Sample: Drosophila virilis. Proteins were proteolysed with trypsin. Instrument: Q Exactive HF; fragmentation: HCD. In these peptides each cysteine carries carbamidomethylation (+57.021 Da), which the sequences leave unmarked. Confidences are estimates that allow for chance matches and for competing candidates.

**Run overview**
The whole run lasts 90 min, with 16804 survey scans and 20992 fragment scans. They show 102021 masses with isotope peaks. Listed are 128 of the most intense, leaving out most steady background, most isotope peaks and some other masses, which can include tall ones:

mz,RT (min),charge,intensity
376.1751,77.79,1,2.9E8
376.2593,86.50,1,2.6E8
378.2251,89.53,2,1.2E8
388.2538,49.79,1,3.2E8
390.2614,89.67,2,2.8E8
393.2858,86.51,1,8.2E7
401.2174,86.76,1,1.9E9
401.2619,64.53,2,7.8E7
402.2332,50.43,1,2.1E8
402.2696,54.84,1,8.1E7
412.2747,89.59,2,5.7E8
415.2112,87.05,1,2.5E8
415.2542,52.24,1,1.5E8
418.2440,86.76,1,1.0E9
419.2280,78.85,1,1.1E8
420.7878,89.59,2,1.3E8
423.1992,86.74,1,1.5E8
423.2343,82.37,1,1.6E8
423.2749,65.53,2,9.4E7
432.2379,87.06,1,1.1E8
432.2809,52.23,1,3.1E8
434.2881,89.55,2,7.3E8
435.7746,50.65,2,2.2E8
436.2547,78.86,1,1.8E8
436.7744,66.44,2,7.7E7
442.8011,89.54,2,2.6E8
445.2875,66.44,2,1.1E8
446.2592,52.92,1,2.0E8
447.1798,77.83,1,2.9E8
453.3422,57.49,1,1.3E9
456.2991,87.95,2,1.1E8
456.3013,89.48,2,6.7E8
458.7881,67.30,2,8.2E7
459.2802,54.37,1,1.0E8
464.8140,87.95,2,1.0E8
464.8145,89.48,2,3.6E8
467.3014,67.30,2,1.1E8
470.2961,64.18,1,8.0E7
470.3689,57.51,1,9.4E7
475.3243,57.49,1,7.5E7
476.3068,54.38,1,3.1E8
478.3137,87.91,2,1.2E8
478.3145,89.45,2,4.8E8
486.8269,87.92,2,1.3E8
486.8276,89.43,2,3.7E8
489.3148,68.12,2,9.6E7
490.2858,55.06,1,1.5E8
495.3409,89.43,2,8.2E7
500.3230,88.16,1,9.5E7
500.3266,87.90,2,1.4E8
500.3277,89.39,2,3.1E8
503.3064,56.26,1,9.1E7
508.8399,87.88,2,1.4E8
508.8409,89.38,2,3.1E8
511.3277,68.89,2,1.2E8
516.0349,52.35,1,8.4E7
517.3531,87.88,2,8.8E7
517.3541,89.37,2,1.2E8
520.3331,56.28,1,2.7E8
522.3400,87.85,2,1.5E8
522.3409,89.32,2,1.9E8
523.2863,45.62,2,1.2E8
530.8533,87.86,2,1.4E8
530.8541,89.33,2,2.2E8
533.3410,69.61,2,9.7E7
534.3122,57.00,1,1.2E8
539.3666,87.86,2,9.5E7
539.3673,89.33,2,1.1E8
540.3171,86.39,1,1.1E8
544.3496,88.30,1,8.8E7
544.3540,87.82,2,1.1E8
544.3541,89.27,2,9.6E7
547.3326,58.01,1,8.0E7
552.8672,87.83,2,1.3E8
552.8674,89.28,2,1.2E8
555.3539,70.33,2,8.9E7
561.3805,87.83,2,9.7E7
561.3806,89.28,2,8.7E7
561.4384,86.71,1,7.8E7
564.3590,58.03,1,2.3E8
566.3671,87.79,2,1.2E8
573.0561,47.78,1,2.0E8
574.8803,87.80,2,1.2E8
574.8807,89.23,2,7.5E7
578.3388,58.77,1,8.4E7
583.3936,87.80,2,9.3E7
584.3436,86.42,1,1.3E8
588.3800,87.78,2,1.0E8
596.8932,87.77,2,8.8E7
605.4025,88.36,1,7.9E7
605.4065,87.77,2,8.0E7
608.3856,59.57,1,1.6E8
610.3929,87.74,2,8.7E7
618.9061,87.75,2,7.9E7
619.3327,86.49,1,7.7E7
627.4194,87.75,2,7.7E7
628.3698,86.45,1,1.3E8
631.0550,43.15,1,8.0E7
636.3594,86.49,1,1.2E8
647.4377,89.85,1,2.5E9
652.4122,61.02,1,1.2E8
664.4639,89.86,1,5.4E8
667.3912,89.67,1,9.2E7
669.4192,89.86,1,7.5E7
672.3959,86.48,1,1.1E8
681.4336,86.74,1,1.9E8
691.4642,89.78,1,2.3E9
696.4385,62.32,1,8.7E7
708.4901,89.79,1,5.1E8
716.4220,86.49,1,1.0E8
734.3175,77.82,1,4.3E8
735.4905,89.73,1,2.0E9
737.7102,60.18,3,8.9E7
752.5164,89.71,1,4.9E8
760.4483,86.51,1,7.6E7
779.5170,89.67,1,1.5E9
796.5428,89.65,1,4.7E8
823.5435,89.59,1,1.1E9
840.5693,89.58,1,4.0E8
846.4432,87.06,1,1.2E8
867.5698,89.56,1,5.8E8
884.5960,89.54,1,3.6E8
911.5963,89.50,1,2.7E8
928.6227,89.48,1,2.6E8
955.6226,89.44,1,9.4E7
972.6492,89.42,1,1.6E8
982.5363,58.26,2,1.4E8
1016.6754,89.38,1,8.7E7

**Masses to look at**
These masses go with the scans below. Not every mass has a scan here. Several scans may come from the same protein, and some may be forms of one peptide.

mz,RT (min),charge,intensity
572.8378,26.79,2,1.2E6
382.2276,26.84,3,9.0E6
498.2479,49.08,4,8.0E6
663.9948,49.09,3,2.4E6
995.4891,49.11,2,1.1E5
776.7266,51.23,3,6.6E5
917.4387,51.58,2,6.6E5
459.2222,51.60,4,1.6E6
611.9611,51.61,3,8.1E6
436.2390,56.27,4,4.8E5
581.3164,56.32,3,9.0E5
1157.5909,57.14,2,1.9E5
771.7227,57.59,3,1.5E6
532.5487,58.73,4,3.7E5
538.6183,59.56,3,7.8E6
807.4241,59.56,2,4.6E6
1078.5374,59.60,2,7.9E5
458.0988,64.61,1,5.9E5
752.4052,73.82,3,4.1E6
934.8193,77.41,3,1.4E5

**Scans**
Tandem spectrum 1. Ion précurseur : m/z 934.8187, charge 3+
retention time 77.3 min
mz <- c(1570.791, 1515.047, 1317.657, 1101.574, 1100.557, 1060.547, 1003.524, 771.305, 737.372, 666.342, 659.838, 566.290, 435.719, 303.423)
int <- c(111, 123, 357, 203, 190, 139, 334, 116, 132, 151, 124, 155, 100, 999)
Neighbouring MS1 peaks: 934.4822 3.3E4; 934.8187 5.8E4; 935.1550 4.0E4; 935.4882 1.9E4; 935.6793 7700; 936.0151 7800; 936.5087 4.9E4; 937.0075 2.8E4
Annotation:
b11++ 566.290
y6 666.342
y7 737.372
b9 1003.524
b10 1060.547
y10 1100.557
b13 1317.657
b16-H2O 1570.791
Sequences that fit:
- AGDLYRVDIGAADLASISYLAFEAATK isolated at M+1	90%
From: Exosome complex component RRP40 (Dvir\GJ22758, B4LVK2)

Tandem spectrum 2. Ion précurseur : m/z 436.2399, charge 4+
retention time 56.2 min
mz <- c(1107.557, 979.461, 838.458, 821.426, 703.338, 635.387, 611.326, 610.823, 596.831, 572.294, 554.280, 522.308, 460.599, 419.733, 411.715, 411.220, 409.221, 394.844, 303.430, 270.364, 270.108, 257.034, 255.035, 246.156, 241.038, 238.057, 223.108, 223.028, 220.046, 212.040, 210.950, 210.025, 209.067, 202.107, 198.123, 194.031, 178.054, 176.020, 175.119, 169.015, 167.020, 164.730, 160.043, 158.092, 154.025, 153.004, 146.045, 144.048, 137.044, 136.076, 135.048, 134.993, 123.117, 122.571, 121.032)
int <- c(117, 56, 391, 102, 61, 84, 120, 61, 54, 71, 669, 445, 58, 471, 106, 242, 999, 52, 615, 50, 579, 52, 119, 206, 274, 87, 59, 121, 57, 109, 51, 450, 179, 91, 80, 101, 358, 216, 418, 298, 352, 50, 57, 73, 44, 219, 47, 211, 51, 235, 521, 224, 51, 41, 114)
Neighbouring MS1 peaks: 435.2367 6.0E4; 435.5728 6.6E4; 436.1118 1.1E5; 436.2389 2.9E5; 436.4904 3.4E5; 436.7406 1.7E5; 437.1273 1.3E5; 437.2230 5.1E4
Annotation:
immonium Y 136.076
y1-NH3 158.092
y1 175.119
y2 246.156
int PGD 270.108
y3 409.221
b7-NH3++ 411.220
b7++ 419.733
y4 522.308
b10++ 554.280
b11++ 610.823
b5 611.326
y5 635.387
b7-NH3 821.426
b7 838.458
b10 1107.557
Sequences that fit:
- KNRPDLNPGDLLYAR	99%
From: Exosome complex component RRP40 (Dvir\GJ22758, B4LVK2)

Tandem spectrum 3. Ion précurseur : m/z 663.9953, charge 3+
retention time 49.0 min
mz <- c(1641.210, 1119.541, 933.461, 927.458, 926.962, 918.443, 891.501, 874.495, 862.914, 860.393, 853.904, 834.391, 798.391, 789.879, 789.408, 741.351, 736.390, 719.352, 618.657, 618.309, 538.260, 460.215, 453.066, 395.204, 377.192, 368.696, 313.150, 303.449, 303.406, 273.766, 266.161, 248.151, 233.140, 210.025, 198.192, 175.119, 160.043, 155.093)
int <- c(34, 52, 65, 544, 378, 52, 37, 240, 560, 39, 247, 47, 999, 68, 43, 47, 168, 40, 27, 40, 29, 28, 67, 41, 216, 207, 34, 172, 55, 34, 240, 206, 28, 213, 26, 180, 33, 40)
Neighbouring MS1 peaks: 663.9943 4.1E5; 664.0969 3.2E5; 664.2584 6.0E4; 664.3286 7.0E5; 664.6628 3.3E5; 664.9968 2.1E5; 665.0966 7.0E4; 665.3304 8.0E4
Annotation:
y1 175.119
b2-H2O 248.151
b2 266.161
int PNT 313.150
y5++ 368.696
b3-H2O 377.192
b3 395.204
y14+++ 618.309
y5-NH3 719.352
y5 736.390
y11-NH3++ 741.351
y12-NH3++ 789.879
y12++ 798.391
y6-NH3 834.391
y13-H2O++ 853.904
y13++ 862.914
y14-NH3++ 918.443
y14++ 926.962
y14++ 13C 927.458
y7-NH3 933.461
y8-NH3 1119.541
Sequences that fit:
- HKEPNTFWVDNYQRR	90%
From: Exosome complex component RRP40 (Dvir\GJ22758, B4LVK2)

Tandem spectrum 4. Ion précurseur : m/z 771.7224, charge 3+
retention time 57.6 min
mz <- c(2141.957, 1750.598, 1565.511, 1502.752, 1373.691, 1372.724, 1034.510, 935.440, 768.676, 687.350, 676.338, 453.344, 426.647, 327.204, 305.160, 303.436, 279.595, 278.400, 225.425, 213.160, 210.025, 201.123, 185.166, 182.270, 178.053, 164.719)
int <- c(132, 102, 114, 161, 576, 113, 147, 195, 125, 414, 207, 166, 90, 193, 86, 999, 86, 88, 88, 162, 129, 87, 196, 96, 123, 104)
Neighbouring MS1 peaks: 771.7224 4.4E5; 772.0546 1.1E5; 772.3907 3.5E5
Annotation:
a2 185.166
b2 213.160
b3 327.204
y6 676.338
y12++ 687.350
y8 935.440
y9 1034.510
y12 1373.691
Sequences that fit:
- VLNANADIEPELVCVNSN(+0.98)GKR	75%
- VLNANADIEPELVCVN(+0.98)SNGKR	15%
From: Exosome complex component RRP40 (Dvir\GJ22758, B4LVK2)

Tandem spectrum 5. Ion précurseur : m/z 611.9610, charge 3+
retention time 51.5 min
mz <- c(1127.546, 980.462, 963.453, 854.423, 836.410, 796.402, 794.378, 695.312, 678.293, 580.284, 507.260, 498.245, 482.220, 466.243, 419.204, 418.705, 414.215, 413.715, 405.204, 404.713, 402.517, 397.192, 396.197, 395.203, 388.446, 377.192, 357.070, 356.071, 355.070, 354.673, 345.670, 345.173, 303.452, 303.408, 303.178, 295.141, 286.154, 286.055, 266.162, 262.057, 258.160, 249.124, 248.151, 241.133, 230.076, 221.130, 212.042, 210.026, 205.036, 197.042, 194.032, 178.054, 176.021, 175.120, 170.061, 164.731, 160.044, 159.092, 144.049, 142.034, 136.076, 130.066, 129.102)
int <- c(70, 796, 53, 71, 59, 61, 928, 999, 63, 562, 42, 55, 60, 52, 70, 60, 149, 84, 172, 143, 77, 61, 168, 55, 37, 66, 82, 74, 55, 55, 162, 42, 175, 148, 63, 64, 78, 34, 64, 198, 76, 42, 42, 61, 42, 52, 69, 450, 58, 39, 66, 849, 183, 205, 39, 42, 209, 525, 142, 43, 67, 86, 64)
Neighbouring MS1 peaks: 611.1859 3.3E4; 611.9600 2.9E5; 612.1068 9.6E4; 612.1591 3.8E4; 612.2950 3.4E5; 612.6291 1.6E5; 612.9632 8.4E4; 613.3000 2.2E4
Relative to scan 3, this peptide measures about 156.10 Da lighter. Shared peaks include scan 3's b2, b3 and y1. Moved by the same mass: that scan's y5 to 580.284 (y4 here).
Annotation:
immonium Y 136.076
immonium W 159.092
y1 175.120
int TF-CO 221.130
int DN 230.076
b2-H2O 248.151
int TF 249.124
b2 266.162
y2-NH3 286.154
b5-NH3++ 295.141
y2 303.178
b6-H2O++ 345.173
b6-NH3++ 345.670
b3-H2O 377.192
b3 395.203
b7-H2O++ 418.705
b7-NH3++ 419.204
y3 466.243
y7-NH3++ 482.220
y4 580.284
y5-NH3 678.293
y5 695.312
y6 794.378
b7-H2O 836.410
b7 854.423
y7 980.462
Sequences that fit:
- HKEPNTFWVDNYQR	99%
From: Exosome complex component RRP40 (Dvir\GJ22758, B4LVK2)

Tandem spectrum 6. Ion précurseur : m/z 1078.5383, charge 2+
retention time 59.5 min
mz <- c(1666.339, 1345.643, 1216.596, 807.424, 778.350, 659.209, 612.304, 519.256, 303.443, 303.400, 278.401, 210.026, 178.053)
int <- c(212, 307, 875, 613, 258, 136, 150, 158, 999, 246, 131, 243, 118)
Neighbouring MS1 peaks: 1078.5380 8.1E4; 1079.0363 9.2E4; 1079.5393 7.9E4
Annotation:
y5 519.256
y7 778.350
y11 1216.596
y12 1345.643
Sequences that fit:
- VLNANADIEPELVCVNSNGK	60%
- anything else	40%
From: Exosome complex component RRP40 (Dvir\GJ22758, B4LVK2), if the peptide is right

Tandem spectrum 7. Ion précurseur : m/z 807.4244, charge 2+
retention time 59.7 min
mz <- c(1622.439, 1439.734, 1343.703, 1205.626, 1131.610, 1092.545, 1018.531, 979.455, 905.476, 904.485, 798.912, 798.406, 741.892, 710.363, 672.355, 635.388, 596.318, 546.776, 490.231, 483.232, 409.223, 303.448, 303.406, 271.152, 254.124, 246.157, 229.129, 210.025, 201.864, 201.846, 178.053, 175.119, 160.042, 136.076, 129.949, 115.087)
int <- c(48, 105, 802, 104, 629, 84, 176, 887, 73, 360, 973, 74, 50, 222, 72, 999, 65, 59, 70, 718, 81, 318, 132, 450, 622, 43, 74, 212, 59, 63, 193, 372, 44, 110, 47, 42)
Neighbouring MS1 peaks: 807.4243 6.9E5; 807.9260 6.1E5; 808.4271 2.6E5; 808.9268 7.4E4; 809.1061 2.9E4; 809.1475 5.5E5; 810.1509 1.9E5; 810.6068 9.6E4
Against scan 2, the neutral mass is about 128.10 Da lighter. Shared peaks include that scan's y1, y2, y3 and y5. Moved by the same mass, divided by the ion's charge: scan 2's b5 to 483.232 (b4 here), b7 to 710.363 (b6 here), b10 to 979.455 (b9 here), b10++ to 490.231 (b9++ here), b11++ to 546.776 (b10++ here).
Annotation:
immonium Y 136.076
y1 175.119
y2-NH3 229.129
y2 246.157
b2-NH3 254.124
b2 271.152
y3 409.223
b4 483.232
b9++ 490.231
b10++ 546.776
b5 596.318
y5 635.388
y12++ 672.355
b6 710.363
y13-NH3++ 741.892
precursor-H2O++ 798.406
precursor-NH3++ 798.912
y8 904.485
b9 979.455
y9 1018.531
b10 1092.545
y10 1131.610
b11 1205.626
y12 1343.703
b13 1439.734
Sequences that fit:
- NRPDLNPGDLLYAR	99%
From: Exosome complex component RRP40 (Dvir\GJ22758, B4LVK2)

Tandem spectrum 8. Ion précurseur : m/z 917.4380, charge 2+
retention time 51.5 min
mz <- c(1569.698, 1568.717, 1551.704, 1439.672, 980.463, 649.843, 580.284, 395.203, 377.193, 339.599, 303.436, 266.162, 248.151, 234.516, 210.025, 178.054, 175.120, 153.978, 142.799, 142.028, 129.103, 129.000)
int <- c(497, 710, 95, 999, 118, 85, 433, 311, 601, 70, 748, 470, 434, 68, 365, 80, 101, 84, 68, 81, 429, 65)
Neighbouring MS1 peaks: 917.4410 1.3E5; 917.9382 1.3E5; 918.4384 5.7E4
The same neutral mass as scan 5, at another charge and at about the same time. The peaks in common include that scan's b2, b3, y1, y4 and y7.
Annotation:
y1 175.120
b2-H2O 248.151
b2 266.162
b3-H2O 377.193
b3 395.203
y4 580.284
y7 980.463
y11 1439.672
y12-NH3 1551.704
y12 1568.717
Sequences that fit:
- HKEPNTFWVDNYQR	90%
From: Exosome complex component RRP40 (Dvir\GJ22758, B4LVK2)

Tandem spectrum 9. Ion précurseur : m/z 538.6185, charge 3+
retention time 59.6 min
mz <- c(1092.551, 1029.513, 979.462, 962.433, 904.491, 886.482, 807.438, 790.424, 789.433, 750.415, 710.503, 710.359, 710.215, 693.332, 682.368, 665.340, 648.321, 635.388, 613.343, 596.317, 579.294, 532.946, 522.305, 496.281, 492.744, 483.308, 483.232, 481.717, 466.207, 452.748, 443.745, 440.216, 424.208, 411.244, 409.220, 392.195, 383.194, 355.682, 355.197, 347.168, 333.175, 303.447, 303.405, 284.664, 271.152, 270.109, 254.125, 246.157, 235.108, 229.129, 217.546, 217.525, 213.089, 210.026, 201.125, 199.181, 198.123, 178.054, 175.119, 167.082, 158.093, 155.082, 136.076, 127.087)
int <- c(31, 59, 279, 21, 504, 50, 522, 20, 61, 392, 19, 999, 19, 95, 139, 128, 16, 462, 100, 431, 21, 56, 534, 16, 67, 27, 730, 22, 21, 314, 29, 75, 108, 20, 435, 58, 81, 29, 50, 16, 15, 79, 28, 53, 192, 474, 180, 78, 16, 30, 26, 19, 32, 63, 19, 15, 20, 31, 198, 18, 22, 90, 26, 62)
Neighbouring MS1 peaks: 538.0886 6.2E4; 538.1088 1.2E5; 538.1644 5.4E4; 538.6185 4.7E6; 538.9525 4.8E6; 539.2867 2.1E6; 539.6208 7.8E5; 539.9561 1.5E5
Same neutral mass as scan 7, in a different charge state and at about the same time. The peaks in common include scan 7's b6, b9, b10, y1, y2, y3, y5 and y8.
Annotation:
int PG-CO 127.087
immonium Y 136.076
int PG 155.082
y1-NH3 158.093
y1 175.119
int PD 213.089
y2-NH3 229.129
int YA 235.108
y2 246.157
b2-NH3 254.125
int PGD 270.109
b2 271.152
b6-NH3++ 347.168
b6++ 355.682
int PGDL 383.194
y3-NH3 392.195
y3 409.220
b8-NH3++ 424.208
int PDLN 440.216
y8-H2O++ 443.745
y8++ 452.748
b4-NH3 466.207
b9-NH3++ 481.717
b4 483.232
int PGDLL 496.281
y4 522.305
precursor-NH3+++ 532.946
b5-NH3 579.294
b5 596.317
y5 635.388
a6 682.368
b6-NH3 693.332
b6 710.359
y6 750.415
y7-H2O 789.433
y7 807.438
y8-H2O 886.482
y8 904.491
b9-NH3 962.433
b9 979.462
b10 1092.551
Sequences that fit:
- NRPDLNPGDLLYAR	99%
From: Exosome complex component RRP40 (Dvir\GJ22758, B4LVK2)

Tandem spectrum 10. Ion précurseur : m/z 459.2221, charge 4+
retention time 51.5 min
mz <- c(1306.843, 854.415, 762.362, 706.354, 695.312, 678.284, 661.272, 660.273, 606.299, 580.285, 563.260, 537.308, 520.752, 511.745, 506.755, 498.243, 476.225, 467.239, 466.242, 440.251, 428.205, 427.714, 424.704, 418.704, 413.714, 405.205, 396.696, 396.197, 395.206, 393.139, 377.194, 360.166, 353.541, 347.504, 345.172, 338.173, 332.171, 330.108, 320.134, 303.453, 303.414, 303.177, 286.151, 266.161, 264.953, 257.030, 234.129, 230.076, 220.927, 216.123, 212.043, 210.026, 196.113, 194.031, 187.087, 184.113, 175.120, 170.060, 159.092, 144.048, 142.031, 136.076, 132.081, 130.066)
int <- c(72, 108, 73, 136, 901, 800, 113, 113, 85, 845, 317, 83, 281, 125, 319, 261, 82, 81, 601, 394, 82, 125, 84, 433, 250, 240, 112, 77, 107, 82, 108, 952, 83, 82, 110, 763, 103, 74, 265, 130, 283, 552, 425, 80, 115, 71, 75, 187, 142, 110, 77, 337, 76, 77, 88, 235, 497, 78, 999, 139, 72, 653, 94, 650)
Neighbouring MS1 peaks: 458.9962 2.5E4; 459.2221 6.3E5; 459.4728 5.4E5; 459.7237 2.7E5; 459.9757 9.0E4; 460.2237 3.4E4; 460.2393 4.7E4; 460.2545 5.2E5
The same neutral mass as scan 5, in a different charge state and at about the same time. Recurring here: that scan's b2, b3, b7, y1, y2, y3, y4 and y5.
Annotation:
immonium Y 136.076
immonium W 159.092
y1 175.120
int DN 230.076
b2 266.161
y2-NH3 286.151
y2 303.177
b6-H2O++ 345.172
b8+++ 347.504
b3-H2O 377.194
int DNY 393.139
b3 395.206
b7-H2O++ 418.704
b7++ 427.714
y3 466.242
b8-H2O++ 511.745
b8++ 520.752
y4-NH3 563.260
y4 580.285
b5 606.299
y5-NH3 678.284
y5 695.312
b7 854.415
Sequences that fit:
- HKEPNTFWVDNYQR	99%
From: Exosome complex component RRP40 (Dvir\GJ22758, B4LVK2)

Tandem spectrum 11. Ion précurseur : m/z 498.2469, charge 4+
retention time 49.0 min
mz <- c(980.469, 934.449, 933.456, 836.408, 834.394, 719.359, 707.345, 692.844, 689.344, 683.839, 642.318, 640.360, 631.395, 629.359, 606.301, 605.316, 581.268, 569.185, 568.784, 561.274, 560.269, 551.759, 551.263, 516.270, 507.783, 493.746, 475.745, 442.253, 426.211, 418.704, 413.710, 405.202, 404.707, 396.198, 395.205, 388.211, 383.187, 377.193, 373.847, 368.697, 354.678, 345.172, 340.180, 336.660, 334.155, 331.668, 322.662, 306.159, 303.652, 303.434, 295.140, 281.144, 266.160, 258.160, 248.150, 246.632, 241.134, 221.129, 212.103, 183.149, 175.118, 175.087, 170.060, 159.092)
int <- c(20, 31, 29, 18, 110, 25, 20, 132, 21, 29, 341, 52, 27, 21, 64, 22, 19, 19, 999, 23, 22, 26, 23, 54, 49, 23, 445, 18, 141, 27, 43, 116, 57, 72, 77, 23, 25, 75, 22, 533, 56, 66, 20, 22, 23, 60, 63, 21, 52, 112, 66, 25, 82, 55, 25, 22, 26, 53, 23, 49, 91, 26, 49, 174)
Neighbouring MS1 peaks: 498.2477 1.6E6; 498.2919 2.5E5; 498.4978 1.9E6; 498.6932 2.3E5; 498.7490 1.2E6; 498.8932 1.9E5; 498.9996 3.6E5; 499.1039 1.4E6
Same neutral mass as scan 3, in a different charge state and at about the same time. The peaks in common include that scan's b2, b3, y1 and y5++.
Annotation:
immonium W 159.092
y1 175.118
int PN 212.103
b4++ 246.632
b2-H2O 248.150
b2 266.160
b5-NH3++ 295.140
b5++ 303.652
int FW-CO 306.159
int FW 334.155
b6-H2O++ 345.172
y5++ 368.697
b3-H2O 377.193
b3 395.205
b7-H2O++ 418.704
y6++ 426.211
y3-NH3 442.253
y7++ 475.745
precursor-H2O++++ 493.746
y8-NH3++ 560.269
b9-H2O++ 561.274
y8++ 568.784
y4-NH3 605.316
b5 606.301
y9++ 642.318
y10-H2O++ 683.839
b6-H2O 689.344
y10++ 692.844
b6 707.345
y5-NH3 719.359
y6-NH3 834.394
b7-H2O 836.408
y7-NH3 933.456
Sequences that fit:
- HKEPNTFWVDNYQRR	99%
From: Exosome complex component RRP40 (Dvir\GJ22758, B4LVK2)

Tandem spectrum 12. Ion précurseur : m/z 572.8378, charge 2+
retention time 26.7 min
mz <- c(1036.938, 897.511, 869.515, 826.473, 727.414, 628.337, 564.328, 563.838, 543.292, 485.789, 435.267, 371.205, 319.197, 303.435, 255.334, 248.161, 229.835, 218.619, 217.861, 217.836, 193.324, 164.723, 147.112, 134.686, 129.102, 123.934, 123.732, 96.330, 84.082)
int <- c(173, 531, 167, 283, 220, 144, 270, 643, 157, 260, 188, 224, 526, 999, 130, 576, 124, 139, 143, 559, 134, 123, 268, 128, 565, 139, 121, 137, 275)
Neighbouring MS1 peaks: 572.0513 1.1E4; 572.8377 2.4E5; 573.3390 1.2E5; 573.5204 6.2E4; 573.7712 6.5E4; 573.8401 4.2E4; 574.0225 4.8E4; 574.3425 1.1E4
Annotation:
immonium K-NH3 84.082
y1-H2O 129.102
y1 147.112
y2 248.161
y3 319.197
b3 371.205
y9-H2O++ 485.789
precursor-H2O++ 563.838
precursor-NH3++ 564.328
b5 628.337
b6 727.414
b7 826.473
a8 869.515
b8 897.511
Sequences that fit:
- RVDEKVVATK	99%
From: Exosome complex component RRP40 (Dvir\GJ22758, B4LVK2)

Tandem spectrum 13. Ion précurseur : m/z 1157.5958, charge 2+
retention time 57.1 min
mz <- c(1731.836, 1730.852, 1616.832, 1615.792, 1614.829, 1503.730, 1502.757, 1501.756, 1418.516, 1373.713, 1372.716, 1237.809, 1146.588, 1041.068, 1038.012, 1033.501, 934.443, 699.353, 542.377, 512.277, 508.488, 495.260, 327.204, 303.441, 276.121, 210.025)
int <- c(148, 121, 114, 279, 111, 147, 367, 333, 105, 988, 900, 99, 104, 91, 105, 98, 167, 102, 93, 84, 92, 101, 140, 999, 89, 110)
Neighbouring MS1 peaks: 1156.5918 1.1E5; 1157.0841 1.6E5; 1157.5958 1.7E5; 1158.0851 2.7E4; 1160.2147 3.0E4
Annotation:
b3 327.204
b5-NH3 495.260
b5 512.277
y8 934.443
y9 1033.501
y10 1146.588
y12 1372.716
y12 13C 1373.713
y13 1501.756
y13 13C 1502.757
y14 1614.829
Sequences that fit:
- VLNANADIEPELVCVNSNGKR isolated at M+2	90%
From: Exosome complex component RRP40 (Dvir\GJ22758, B4LVK2)

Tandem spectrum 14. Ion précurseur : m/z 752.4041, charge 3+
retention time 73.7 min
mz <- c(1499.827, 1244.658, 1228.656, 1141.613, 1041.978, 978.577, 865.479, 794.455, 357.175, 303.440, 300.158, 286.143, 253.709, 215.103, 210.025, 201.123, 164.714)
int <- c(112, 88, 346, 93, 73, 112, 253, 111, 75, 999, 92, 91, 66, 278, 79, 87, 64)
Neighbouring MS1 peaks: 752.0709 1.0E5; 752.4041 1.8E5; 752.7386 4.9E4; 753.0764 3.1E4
Annotation:
int SI 201.123
b2 215.103
int ADL 300.158
int DIGA 357.175
y7 794.455
y8 865.479
y9 978.577
y10 1141.613
y11 1228.656
y14 1499.827
Sequences that fit:
- VDIGAADLASISYLAFEAATKK isolated at M+1	90%
From: Exosome complex component RRP40 (Dvir\GJ22758, B4LVK2)

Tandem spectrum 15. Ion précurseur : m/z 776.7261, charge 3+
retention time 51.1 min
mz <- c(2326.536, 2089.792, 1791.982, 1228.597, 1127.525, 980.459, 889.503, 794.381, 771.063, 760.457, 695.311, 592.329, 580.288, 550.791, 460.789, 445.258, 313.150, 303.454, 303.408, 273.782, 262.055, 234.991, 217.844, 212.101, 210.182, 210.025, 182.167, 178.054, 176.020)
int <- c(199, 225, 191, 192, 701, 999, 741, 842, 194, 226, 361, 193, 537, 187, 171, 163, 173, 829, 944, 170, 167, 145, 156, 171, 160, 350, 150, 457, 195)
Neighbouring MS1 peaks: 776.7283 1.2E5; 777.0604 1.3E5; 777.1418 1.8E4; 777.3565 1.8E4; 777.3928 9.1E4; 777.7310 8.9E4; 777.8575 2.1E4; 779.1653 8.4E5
Against scan 8, this peptide measures about 494.30 Da heavier. Recurring here: that scan's y4 and y7. Moved by the same mass: scan 8's b2 to 760.457 (b7 here), b3 to 889.503 (b8 here).
Annotation:
int PN 212.101
int PNT 313.150
b8++ 445.258
y4 580.288
b11-H2O++ 592.329
y5 695.311
b7 760.457
precursor-NH3+++ 771.063
y6 794.381
b8 889.503
y7 980.459
y8 1127.525
Sequences that fit:
- AGPLRHKEPNTFWVDNYQR	90%
From: Exosome complex component RRP40 (Dvir\GJ22758, B4LVK2)

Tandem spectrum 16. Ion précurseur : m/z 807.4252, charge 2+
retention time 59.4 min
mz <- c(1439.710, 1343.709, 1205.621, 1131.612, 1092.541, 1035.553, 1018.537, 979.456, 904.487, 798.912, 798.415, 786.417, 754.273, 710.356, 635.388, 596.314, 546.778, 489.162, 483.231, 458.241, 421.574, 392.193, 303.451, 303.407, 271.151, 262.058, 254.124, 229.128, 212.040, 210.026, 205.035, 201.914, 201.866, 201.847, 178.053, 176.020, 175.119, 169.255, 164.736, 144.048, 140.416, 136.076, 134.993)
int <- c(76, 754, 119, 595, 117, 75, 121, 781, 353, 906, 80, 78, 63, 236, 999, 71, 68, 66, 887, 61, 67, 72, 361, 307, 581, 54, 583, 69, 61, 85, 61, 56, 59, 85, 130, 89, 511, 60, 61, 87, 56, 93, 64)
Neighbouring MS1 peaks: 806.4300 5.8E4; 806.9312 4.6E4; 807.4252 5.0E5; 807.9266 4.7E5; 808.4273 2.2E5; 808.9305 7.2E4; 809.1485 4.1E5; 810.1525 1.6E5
The same precursor as scan 7 and at about the same time. Recurring here: that scan's b11, b13, y1, y5, y8, y9, y10 and y12.
Annotation:
immonium Y 136.076
y1 175.119
y2-NH3 229.128
b2-NH3 254.124
b2 271.151
y3-NH3 392.193
b4 483.231
b10++ 546.778
b5 596.314
y5 635.388
b6 710.356
precursor-H2O++ 798.415
precursor-NH3++ 798.912
y8 904.487
b9 979.456
y9 1018.537
b10 1092.541
y10 1131.612
b11 1205.621
y12 1343.709
b13 1439.710
Sequences that fit:
- NRPDLNPGDLLYAR	99%
From: Exosome complex component RRP40 (Dvir\GJ22758, B4LVK2)

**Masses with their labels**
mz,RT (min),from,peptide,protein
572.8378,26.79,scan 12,RVDEKVVATK,Exosome complex component RRP40 (B4LVK2)
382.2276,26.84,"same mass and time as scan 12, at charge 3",RVDEKVVATK,Exosome complex component RRP40 (B4LVK2)
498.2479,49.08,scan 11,HKEPNTFWVDNYQRR,Exosome complex component RRP40 (B4LVK2)
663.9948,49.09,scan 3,HKEPNTFWVDNYQRR,Exosome complex component RRP40 (B4LVK2)
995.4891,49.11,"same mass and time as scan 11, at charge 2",HKEPNTFWVDNYQRR,Exosome complex component RRP40 (B4LVK2)
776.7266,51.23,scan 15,AGPLRHKEPNTFWVDNYQR,Exosome complex component RRP40 (B4LVK2)
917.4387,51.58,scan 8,HKEPNTFWVDNYQR,Exosome complex component RRP40 (B4LVK2)
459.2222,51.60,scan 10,HKEPNTFWVDNYQR,Exosome complex component RRP40 (B4LVK2)
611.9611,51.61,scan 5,HKEPNTFWVDNYQR,Exosome complex component RRP40 (B4LVK2)
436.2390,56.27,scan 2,KNRPDLNPGDLLYAR,Exosome complex component RRP40 (B4LVK2)
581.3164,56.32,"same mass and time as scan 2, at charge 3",KNRPDLNPGDLLYAR,Exosome complex component RRP40 (B4LVK2)
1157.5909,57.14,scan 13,VLNANADIEPELVCVNSNGKR isolated at M+2,Exosome complex component RRP40 (B4LVK2)
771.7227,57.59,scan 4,VLNANADIEPELVCVNSN(+0.98)GKR (site uncertain),Exosome complex component RRP40 (B4LVK2)
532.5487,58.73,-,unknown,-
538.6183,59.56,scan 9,NRPDLNPGDLLYAR,Exosome complex component RRP40 (B4LVK2)
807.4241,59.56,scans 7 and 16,NRPDLNPGDLLYAR,Exosome complex component RRP40 (B4LVK2)
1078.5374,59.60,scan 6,VLNANADIEPELVCVNSNGK (uncertain),"Exosome complex component RRP40 (B4LVK2), if the peptide is right"
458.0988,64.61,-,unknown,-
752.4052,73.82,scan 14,VDIGAADLASISYLAFEAATKK isolated at M+1,Exosome complex component RRP40 (B4LVK2)
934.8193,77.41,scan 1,AGDLYRVDIGAADLASISYLAFEAATK isolated at M+1,Exosome complex component RRP40 (B4LVK2)

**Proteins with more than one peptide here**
- Scans 1, 2, 3, 4, 5, 7, 8, 9, 10, 11, 12, 13, 14, 15 and 16: 9 peptides of Exosome complex component RRP40 (Dvir\GJ22758, B4LVK2). These scans cover residues 34-63 and 80-142 of its 232 residues. Scan 6 may belong here too.